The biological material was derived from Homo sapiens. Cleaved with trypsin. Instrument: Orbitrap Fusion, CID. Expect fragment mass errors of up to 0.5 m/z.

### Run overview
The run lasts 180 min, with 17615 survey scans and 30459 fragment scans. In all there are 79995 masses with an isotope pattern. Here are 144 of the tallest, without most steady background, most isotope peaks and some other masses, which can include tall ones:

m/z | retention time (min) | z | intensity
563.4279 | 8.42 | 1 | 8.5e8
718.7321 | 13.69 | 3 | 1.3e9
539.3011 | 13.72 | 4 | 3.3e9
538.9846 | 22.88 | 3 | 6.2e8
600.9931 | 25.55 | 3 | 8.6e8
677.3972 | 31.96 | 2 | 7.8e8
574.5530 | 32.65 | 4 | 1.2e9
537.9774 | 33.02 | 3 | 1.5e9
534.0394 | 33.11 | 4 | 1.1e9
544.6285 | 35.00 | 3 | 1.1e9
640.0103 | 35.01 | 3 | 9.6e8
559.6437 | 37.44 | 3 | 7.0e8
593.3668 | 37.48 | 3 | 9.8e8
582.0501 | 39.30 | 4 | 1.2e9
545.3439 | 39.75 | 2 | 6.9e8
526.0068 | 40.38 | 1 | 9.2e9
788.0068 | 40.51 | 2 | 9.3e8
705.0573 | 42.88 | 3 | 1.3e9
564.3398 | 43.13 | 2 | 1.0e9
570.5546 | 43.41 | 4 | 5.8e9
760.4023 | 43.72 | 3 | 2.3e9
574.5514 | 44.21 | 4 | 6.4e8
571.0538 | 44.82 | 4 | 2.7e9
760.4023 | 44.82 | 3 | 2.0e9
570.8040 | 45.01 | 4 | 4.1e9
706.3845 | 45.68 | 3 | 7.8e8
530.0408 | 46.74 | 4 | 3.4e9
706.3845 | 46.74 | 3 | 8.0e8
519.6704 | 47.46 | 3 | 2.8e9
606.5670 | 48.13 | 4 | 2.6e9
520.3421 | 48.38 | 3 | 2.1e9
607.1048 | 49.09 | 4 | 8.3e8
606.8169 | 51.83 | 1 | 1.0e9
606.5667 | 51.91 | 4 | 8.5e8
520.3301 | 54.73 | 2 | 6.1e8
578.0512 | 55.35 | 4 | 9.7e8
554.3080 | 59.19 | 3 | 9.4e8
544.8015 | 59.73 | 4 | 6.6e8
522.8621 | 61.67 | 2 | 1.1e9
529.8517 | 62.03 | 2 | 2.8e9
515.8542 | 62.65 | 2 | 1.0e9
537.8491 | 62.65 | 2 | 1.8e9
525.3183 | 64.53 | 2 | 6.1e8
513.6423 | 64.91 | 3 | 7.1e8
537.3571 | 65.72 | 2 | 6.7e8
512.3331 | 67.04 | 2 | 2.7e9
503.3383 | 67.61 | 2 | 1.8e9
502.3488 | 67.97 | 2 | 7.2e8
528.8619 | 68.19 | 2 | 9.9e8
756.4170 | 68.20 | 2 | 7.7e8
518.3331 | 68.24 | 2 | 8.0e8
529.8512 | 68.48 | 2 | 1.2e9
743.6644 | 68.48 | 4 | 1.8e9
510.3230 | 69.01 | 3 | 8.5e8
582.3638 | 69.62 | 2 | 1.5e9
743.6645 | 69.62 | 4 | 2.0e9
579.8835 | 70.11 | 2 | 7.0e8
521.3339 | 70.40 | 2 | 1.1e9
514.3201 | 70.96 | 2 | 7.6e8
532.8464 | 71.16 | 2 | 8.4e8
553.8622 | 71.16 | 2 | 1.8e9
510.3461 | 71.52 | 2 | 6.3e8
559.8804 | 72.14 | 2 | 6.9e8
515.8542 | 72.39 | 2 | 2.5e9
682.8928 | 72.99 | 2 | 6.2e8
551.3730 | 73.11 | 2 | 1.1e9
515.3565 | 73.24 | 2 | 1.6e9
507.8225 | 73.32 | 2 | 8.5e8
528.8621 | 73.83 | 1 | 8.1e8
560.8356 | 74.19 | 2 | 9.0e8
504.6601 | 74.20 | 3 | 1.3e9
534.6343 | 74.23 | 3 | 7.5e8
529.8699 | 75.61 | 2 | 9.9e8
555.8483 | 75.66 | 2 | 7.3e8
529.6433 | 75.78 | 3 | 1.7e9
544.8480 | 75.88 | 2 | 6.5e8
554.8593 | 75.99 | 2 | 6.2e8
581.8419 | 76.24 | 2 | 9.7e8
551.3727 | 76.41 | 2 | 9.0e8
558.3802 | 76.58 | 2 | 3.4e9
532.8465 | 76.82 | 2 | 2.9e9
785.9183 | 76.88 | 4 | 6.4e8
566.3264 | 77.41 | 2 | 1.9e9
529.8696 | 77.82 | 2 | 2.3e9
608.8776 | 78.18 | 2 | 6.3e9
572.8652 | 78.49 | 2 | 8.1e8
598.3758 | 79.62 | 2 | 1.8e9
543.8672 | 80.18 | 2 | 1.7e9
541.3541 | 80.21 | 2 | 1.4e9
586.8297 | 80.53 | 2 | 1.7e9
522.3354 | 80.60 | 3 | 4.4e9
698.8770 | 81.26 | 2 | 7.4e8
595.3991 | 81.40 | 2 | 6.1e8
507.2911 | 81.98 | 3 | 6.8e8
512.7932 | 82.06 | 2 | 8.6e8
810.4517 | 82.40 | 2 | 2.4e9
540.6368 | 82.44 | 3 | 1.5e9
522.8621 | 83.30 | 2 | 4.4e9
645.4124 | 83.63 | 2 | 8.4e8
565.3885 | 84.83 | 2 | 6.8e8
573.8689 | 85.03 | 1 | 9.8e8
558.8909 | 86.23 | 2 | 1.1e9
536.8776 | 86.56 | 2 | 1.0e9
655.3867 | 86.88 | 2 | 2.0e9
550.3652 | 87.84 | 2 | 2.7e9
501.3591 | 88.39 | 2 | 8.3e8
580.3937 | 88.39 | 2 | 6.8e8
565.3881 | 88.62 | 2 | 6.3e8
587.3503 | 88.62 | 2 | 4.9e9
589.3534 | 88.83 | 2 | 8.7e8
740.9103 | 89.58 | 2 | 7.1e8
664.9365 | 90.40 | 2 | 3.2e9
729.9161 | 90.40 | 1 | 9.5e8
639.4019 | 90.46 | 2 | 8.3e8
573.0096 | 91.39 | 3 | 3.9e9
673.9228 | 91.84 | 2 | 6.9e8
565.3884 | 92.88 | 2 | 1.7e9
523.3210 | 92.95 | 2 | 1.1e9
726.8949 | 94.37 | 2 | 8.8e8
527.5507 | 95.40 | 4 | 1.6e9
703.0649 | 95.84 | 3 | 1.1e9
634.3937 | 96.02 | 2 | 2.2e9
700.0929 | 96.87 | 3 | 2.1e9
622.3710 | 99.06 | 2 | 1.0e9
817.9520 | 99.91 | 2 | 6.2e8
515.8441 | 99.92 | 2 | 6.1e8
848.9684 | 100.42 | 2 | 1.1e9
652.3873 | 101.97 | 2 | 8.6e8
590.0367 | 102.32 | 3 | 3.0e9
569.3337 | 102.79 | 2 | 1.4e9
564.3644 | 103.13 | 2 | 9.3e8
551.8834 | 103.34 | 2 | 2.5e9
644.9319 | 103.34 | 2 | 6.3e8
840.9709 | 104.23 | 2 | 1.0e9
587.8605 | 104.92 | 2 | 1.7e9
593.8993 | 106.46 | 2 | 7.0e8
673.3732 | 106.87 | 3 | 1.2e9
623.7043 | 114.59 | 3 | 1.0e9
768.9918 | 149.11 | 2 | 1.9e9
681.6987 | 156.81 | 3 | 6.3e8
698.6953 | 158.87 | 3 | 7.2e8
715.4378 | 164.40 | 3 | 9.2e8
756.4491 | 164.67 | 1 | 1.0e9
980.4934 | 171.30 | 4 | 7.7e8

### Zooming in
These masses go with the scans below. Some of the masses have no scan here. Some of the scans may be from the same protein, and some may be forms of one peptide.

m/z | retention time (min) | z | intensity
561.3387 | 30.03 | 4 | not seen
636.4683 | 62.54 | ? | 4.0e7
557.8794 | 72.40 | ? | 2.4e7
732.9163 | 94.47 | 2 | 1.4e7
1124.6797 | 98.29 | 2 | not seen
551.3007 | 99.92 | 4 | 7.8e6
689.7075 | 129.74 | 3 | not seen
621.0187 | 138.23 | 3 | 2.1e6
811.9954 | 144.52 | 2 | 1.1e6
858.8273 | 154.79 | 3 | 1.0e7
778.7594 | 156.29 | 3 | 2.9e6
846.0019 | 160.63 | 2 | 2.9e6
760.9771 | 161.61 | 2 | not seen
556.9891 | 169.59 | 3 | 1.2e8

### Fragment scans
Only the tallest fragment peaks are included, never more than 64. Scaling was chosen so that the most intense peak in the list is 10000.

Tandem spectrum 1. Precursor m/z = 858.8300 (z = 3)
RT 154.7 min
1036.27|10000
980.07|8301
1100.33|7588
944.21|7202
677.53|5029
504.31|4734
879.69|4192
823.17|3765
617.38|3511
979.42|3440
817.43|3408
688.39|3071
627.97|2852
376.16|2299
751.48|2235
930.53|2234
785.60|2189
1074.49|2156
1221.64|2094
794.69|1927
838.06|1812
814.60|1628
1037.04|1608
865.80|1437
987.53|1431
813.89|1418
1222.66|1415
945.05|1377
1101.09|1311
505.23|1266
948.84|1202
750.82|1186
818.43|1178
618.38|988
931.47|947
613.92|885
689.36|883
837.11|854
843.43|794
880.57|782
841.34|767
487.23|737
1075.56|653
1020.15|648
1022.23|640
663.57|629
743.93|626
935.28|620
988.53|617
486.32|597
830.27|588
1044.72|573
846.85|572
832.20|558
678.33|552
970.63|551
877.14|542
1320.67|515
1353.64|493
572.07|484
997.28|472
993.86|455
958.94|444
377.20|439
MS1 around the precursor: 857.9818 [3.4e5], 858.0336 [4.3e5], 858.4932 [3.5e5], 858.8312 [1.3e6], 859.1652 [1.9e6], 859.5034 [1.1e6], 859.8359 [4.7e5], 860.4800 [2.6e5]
Proposed sequence: [TMT6plex]-TIVHYSPNLVFSGIEAIQK[TMT6plex] 0.99
Protein: Integrin alpha-1 (ITGA1, P56199)
Ion assignments: [(376.16, "y1"), (377.20, "y1 M+1"), (486.32, "y2-H2O"), (487.23, "y2-NH3"), (504.31, "y2"), (505.23, "y2 M+1"), (617.38, "y3"), (618.38, "y3 M+1"), (627.97, "b9++"), (677.53, "b10++"), (688.39, "y4"), (689.36, "y4 M+1"), (750.82, "b11++"), (785.60, "b12-H2O++"), (794.69, "b12++"), (813.89, "b13-H2O++ or y13-H2O++"), (817.43, "y5"), (818.43, "y5 M+1"), (823.17, "y13++ or b13++"), (843.43, "b5"), (879.69, "b14++"), (930.53, "y6"), (931.47, "y6 M+1"), (944.21, "b15++"), (979.42, "b16++"), (987.53, "y7"), (988.53, "y7 M+1"), (1036.27, "b17++"), (1074.49, "y8"), (1075.56, "y8 M+1"), (1100.33, "b18++"), (1221.64, "y9"), (1222.66, "y9 M+1"), (1320.67, "y10"), (1353.64, "b10")]

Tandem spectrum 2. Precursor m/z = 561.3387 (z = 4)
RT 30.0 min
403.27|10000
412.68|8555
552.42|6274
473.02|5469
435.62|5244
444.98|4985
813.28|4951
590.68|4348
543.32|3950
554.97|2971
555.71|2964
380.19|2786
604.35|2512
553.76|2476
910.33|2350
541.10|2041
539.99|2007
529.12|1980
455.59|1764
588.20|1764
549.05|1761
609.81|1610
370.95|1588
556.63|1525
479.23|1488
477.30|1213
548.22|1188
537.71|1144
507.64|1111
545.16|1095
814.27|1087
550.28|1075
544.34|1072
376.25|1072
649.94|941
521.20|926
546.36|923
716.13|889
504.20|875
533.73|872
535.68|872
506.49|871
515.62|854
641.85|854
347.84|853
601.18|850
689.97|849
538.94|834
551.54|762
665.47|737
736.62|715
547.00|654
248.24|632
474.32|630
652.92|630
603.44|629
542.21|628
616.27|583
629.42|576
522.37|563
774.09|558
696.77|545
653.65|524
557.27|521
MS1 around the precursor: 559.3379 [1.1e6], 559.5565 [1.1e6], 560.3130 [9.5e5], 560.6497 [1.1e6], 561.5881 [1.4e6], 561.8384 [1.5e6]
Proposed sequence: [TMT6plex]-K[TMT6plex]K[TMT6plex]PPPPPPQDGPGSR 0.99
Protein: E3 ubiquitin-protein ligase Jade-2 (JADE2, Q9NQC1)
Ion assignments: [(455.59, "y9++"), (473.02, "y5"), (504.20, "y10++"), (552.42, "b9+++ or y11++"), (588.20, "y6"), (590.68, "b10+++"), (601.18, "y12++"), (649.94, "y13++"), (716.13, "y7"), (813.28, "y8"), (814.27, "y8 M+1"), (910.33, "y9")]

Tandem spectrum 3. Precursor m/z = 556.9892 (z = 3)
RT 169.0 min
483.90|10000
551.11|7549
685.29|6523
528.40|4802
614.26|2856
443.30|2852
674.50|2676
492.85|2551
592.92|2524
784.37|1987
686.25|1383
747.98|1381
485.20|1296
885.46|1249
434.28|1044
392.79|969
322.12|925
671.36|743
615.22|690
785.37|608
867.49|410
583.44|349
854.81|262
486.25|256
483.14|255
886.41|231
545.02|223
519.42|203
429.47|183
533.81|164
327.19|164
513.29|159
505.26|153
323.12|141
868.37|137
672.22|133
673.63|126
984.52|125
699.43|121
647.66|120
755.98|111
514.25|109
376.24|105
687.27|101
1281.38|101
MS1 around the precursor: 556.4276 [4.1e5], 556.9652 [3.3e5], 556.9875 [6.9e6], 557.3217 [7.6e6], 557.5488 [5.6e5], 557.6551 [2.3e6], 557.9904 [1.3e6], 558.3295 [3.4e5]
Proposed sequence: [TMT6plex]-VALTGLTVAEYFR 0.99
Protein: ATP synthase F(1) complex subunit beta, mitochondrial (ATP5F1B, P06576)
Ion assignments: [(322.12, "y2"), (392.79, "y6++ or b6++"), (434.28, "b7-H2O++ or y7-H2O++"), (443.30, "y7++ or b7++"), (483.90, "b8-H2O++"), (485.20, "y3"), (486.25, "y3 M+1"), (492.85, "b8++"), (513.29, "b3"), (528.40, "y9++ or b9++"), (551.11, "precursor-H2O+++"), (592.92, "b10++"), (614.26, "y4"), (615.22, "y4 M+1"), (671.36, "b5"), (672.22, "b5 M+1"), (674.50, "b11++"), (685.29, "y5"), (686.25, "y5 M+1"), (747.98, "b12++"), (784.37, "y6"), (785.37, "y6 M+1"), (867.49, "b7-H2O"), (868.37, "b7-H2O M+1"), (885.46, "b7 or y7")]

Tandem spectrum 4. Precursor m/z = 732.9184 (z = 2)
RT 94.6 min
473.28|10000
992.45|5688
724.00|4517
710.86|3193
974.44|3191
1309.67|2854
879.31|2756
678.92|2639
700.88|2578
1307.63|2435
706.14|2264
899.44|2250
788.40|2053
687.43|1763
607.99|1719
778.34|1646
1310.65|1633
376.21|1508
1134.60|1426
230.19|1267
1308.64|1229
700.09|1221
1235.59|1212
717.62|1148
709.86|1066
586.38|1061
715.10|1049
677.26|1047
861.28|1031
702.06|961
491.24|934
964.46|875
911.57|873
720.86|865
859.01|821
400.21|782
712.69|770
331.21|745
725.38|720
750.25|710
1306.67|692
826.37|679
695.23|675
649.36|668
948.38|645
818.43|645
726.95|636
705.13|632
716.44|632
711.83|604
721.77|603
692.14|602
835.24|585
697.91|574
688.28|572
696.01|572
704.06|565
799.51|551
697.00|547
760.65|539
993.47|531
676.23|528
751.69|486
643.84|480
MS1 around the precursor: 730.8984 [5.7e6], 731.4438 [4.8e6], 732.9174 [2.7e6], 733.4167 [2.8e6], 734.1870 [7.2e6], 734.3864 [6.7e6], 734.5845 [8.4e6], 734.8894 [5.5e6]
Proposed sequence: [TMT6plex]-TC[Carbamidomethyl]WTTLPK[TMT6plex] 0.99
Protein: Protein Wnt-7b (WNT7B, P56706)
Ion assignments: [(331.21, "b1"), (376.21, "y1"), (473.28, "y2"), (491.24, "b2"), (586.38, "y3"), (649.36, "a3"), (677.26, "b3"), (687.43, "y4"), (688.28, "y4 M+1"), (724.00, "precursor-H2O++"), (750.25, "a4"), (778.34, "b4"), (788.40, "y5"), (861.28, "b5-H2O"), (879.31, "b5"), (964.46, "a6"), (974.44, "y6"), (992.45, "b6"), (993.47, "b6 M+1"), (1134.60, "y7")]

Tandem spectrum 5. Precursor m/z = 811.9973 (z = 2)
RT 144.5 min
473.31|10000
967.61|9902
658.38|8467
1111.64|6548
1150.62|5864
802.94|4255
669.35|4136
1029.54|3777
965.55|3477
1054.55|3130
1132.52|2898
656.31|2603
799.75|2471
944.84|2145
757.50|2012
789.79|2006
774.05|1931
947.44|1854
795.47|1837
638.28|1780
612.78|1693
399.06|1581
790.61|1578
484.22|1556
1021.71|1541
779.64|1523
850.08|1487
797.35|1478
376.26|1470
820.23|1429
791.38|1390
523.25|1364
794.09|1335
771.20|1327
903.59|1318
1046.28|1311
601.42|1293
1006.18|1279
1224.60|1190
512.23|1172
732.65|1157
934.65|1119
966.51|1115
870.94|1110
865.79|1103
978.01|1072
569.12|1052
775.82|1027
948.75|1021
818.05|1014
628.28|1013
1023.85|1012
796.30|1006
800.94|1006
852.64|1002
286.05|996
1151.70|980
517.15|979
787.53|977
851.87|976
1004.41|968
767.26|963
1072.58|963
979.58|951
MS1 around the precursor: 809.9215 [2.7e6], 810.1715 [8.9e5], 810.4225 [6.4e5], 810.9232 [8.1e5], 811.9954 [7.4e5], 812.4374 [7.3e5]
Proposed sequence: WVLIGSPLVGQPK[TMT6plex] 0.99
Protein: Integrin alpha-1 (ITGA1, P56199)
Ion assignments: [(286.05, "b2"), (376.26, "y1"), (473.31, "y2"), (484.22, "a4 or y7++"), (512.23, "b4"), (601.42, "y3"), (638.28, "b6-H2O"), (656.31, "b6"), (658.38, "y4"), (669.35, "y11++"), (757.50, "y5"), (802.94, "precursor-H2O++"), (965.55, "b9"), (966.51, "b9 M+1"), (967.61, "y7"), (1054.55, "y8"), (1111.64, "y9"), (1150.62, "b11"), (1151.70, "b11 M+1"), (1224.60, "y10")]

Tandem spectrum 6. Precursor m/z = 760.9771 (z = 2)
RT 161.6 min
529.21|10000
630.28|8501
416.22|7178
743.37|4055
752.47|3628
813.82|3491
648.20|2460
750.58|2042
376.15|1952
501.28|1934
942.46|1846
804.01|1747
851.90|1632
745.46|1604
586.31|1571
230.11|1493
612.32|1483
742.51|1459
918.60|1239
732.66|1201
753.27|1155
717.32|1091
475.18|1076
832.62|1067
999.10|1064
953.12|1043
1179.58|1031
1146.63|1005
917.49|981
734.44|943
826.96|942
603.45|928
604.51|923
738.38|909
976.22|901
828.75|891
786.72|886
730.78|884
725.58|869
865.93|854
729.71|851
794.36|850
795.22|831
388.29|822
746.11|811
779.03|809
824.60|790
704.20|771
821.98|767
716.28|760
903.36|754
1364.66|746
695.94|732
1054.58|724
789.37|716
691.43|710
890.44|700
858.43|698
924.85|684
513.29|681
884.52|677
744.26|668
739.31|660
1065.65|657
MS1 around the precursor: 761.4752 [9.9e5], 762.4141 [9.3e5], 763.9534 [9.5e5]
Proposed sequence: [TMT6plex]-LLFNLSEVK[TMT6plex] 0.99
Protein: Protein MMS22-like (MMS22L, Q6ZRQ5)
Ion assignments: [(376.15, "y1"), (475.18, "y2"), (586.31, "y3-H2O or b3-NH3"), (603.45, "b3"), (691.43, "y4"), (717.32, "b4"), (917.49, "b6"), (918.60, "y6"), (1065.65, "y7")]

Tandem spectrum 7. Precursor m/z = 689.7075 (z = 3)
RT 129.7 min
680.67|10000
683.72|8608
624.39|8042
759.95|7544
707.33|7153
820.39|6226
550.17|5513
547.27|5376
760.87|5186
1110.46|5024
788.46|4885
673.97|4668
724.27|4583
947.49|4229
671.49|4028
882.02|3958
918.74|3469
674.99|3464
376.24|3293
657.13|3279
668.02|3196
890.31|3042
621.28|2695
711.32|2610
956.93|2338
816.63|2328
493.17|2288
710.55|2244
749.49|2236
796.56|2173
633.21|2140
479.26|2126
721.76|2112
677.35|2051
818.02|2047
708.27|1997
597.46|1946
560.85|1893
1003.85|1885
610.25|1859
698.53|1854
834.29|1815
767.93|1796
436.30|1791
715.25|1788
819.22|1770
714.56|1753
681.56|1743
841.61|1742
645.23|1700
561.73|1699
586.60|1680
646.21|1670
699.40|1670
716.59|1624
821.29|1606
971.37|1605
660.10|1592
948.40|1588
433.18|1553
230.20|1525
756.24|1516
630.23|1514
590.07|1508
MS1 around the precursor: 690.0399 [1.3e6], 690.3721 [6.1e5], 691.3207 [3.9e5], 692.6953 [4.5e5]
Proposed sequence: [TMT6plex]-EALGSFIYHLC[Carbamidomethyl]NGK[TMT6plex] 0.99
Protein: Integral membrane protein 2C (ITM2C, Q9NQX7)
Ion assignments: [(376.24, "y1"), (433.18, "y2"), (479.26, "y6++"), (547.27, "y3"), (560.85, "y7++"), (624.39, "b9++"), (680.67, "b10++"), (683.72, "precursor-H2O+++"), (707.33, "y4"), (708.27, "y4 M+1"), (818.02, "b12++"), (820.39, "y5"), (821.29, "y5 M+1"), (834.29, "b6"), (947.49, "b7"), (948.40, "b7 M+1"), (1110.46, "b8")]

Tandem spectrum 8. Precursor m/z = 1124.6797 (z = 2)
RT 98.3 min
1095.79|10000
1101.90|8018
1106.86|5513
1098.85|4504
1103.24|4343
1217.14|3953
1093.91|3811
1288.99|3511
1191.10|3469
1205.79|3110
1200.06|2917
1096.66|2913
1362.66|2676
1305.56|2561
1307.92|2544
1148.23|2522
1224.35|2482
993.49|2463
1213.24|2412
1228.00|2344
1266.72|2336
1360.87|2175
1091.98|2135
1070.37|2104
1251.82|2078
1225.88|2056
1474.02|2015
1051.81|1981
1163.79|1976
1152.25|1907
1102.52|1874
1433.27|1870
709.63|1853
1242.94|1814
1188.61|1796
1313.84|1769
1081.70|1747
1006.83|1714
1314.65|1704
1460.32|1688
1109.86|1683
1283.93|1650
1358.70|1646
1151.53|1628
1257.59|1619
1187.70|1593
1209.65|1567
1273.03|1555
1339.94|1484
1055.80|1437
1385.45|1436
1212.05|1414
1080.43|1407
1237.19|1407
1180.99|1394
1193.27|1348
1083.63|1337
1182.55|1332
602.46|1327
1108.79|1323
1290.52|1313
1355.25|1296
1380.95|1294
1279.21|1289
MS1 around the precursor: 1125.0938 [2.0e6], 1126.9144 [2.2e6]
Proposed sequence: no reliable match

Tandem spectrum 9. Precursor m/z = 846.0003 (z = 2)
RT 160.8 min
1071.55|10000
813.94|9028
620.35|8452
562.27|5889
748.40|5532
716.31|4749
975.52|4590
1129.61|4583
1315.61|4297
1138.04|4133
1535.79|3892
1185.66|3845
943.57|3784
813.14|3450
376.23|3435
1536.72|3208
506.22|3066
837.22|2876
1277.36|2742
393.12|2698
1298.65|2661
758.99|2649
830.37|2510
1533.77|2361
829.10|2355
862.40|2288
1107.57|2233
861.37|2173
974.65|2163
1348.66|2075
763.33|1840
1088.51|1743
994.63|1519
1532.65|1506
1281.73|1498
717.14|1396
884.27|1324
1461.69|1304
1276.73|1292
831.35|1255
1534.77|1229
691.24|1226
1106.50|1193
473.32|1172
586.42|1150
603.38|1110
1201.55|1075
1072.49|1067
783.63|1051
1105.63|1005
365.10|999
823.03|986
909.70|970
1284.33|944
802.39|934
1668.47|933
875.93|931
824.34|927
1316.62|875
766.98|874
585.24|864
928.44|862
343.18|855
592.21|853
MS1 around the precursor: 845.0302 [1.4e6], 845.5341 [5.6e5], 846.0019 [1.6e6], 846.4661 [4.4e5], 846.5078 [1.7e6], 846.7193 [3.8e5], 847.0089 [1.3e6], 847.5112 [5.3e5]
Proposed sequence: [TMT6plex]-YLNPLLGEWK[TMT6plex] 0.99
Protein: Kelch-like protein 22 (KLHL22, Q53GT1)
Ion assignments: [(365.10, "a1"), (376.23, "y1"), (393.12, "b1"), (506.22, "b2"), (562.27, "y2"), (592.21, "a3"), (603.38, "b3-NH3"), (620.35, "b3"), (691.24, "y3"), (748.40, "y4"), (802.39, "a5"), (830.37, "b5"), (831.35, "b5 M+1"), (837.22, "precursor-H2O++"), (861.37, "y5"), (943.57, "b6"), (974.65, "y6"), (1071.55, "y7"), (1072.49, "y7 M+1"), (1129.61, "b8"), (1185.66, "y8"), (1298.65, "y9"), (1315.61, "b9"), (1316.62, "b9 M+1")]

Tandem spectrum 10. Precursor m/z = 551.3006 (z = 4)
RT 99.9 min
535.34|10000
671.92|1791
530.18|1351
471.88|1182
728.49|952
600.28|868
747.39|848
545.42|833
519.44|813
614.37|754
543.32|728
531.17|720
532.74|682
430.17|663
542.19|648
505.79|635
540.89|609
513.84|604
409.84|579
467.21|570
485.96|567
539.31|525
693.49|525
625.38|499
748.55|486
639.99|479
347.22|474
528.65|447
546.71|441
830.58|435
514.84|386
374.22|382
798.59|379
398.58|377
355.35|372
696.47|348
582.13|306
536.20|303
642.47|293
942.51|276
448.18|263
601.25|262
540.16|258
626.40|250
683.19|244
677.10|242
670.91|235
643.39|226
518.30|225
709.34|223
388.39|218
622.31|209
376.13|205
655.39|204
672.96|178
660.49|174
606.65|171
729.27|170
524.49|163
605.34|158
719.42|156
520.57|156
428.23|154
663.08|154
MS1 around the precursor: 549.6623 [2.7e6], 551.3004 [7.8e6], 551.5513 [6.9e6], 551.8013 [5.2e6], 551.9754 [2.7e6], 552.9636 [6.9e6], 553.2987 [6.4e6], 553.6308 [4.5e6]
Proposed sequence: [TMT6plex]-SIIGM[Oxidation]IDM[Oxidation]FHK[TMT6plex]YTR 0.99
Protein: Protein S100-A7 (S100A7, P31151)
Ion assignments: [(430.17, "b2"), (535.34, "y10+++"), (543.32, "b3"), (600.28, "b4"), (601.25, "b4 M+1"), (671.92, "y8++"), (728.49, "y9++"), (747.39, "b5"), (748.55, "b5 M+1")]

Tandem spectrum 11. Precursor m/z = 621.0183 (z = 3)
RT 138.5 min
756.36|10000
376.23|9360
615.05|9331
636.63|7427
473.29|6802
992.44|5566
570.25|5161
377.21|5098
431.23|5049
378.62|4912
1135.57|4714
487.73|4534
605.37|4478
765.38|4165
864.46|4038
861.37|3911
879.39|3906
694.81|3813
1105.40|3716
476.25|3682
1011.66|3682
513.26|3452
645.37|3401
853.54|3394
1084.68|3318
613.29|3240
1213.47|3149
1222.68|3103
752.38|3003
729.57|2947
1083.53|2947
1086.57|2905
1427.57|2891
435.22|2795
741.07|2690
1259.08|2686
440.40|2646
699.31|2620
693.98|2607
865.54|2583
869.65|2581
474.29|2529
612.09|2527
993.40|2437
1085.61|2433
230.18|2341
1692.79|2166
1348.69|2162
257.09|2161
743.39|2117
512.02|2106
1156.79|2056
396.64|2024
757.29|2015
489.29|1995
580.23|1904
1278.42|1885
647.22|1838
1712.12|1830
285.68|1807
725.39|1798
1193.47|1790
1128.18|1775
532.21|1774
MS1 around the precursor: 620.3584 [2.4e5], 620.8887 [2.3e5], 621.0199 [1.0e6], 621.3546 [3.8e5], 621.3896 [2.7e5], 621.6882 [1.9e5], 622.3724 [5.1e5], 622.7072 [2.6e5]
Proposed sequence: [TMT6plex]-GNMLFSLIGEGHK[TMT6plex] 0.99
Protein: NHL repeat-containing protein 2 (NHLRC2, Q8NBF2)
Ion assignments: [(257.09, "y2++"), (285.68, "y3++"), (376.23, "y1"), (378.62, "y5++"), (396.64, "b5++"), (431.23, "b6-H2O++"), (435.22, "y6++"), (440.40, "b6++"), (487.73, "y11+++ or b7-H2O++"), (513.26, "y2"), (532.21, "b3"), (570.25, "y3"), (615.05, "precursor-H2O+++"), (645.37, "b4"), (699.31, "y4"), (743.39, "b12++"), (756.36, "y5"), (757.29, "y5 M+1"), (861.37, "b6-H2O"), (879.39, "b6"), (992.44, "b7"), (993.40, "b7 M+1"), (1348.69, "b11")]

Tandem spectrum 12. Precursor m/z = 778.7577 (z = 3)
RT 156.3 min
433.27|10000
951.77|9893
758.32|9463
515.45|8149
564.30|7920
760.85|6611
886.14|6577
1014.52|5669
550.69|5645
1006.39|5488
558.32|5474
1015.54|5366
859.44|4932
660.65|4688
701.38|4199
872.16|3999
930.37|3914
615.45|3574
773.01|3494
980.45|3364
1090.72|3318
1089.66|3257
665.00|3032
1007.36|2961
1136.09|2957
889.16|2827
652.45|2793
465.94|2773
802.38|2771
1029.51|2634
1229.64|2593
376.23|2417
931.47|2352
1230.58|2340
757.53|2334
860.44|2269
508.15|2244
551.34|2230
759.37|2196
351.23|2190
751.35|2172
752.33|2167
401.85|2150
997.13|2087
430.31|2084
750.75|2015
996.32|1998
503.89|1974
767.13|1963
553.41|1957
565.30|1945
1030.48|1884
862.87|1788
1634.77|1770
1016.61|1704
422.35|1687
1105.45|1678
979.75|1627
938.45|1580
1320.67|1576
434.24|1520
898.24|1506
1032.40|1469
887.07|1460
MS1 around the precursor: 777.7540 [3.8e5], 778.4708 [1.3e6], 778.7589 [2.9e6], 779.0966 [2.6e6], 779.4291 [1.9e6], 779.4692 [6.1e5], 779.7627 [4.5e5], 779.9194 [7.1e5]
Proposed sequence: [TMT6plex]-LSQPFQVAEVFTGHMGK[TMT6plex] 0.99
Protein: ATP synthase F(1) complex subunit beta, mitochondrial (ATP5F1B, P06576)
Ion assignments: [(351.23, "y4++"), (376.23, "y1"), (401.85, "b5++"), (430.31, "b2 or y6++"), (433.27, "y2"), (434.24, "y2 M+1"), (465.94, "b6++"), (503.89, "y7++"), (515.45, "b7++"), (550.69, "b8++"), (553.41, "y8++"), (558.32, "b3"), (564.30, "y3"), (565.30, "y3 M+1"), (615.45, "b9++"), (665.00, "b10++"), (701.38, "y4"), (758.32, "y5"), (759.37, "y5 M+1"), (767.13, "y12++"), (773.01, "precursor-H2O+++"), (802.38, "b5"), (859.44, "y6"), (860.44, "y6 M+1"), (886.14, "b14++"), (889.16, "y14++"), (930.37, "b6"), (931.47, "b6 M+1"), (951.77, "b15++"), (980.45, "b16++"), (996.32, "y16++"), (1006.39, "y7"), (1007.36, "y7 M+1"), (1029.51, "b7"), (1030.48, "b7 M+1"), (1105.45, "y8"), (1229.64, "b9"), (1230.58, "b9 M+1")]

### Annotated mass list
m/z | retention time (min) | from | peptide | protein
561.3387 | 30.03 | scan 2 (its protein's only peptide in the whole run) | [TMT6plex]-K[TMT6plex]K[TMT6plex]PPPPPPQDGPGSR | JADE2 (rests on one peptide)
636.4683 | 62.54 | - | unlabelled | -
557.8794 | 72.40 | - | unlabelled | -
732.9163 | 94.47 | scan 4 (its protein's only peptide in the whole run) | [TMT6plex]-TC[Carbamidomethyl]WTTLPK[TMT6plex] | WNT7B (rests on one peptide)
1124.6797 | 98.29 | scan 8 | unlabelled | -
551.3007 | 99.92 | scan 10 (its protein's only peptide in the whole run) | [TMT6plex]-SIIGM[Oxidation]IDM[Oxidation]FHK[TMT6plex]YTR | S100A7 (rests on one peptide)
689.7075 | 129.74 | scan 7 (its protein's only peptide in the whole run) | [TMT6plex]-EALGSFIYHLC[Carbamidomethyl]NGK[TMT6plex] | ITM2C (rests on one peptide)
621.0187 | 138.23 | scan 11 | [TMT6plex]-GNMLFSLIGEGHK[TMT6plex] | NHLRC2
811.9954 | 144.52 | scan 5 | WVLIGSPLVGQPK[TMT6plex] | ITGA1
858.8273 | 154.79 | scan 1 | [TMT6plex]-TIVHYSPNLVFSGIEAIQK[TMT6plex] | ITGA1
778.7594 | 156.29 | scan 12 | [TMT6plex]-LSQPFQVAEVFTGHMGK[TMT6plex] | ATP5F1B
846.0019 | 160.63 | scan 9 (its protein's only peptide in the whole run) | [TMT6plex]-YLNPLLGEWK[TMT6plex] | KLHL22 (rests on one peptide)
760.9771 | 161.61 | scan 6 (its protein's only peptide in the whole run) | [TMT6plex]-LLFNLSEVK[TMT6plex] | MMS22L (rests on one peptide)
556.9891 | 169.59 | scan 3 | [TMT6plex]-VALTGLTVAEYFR | ATP5F1B

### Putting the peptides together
- Scans 1 and 5: 2 peptides of Integrin alpha-1 (ITGA1, P56199). These scans cover residues 61-73 and 857-875 of its 1179 residues.
- Scans 3 and 12: 2 peptides of ATP synthase F(1) complex subunit beta, mitochondrial (ATP5F1B, P06576). These scans cover residues 282-294 and 464-480 of its 529 residues.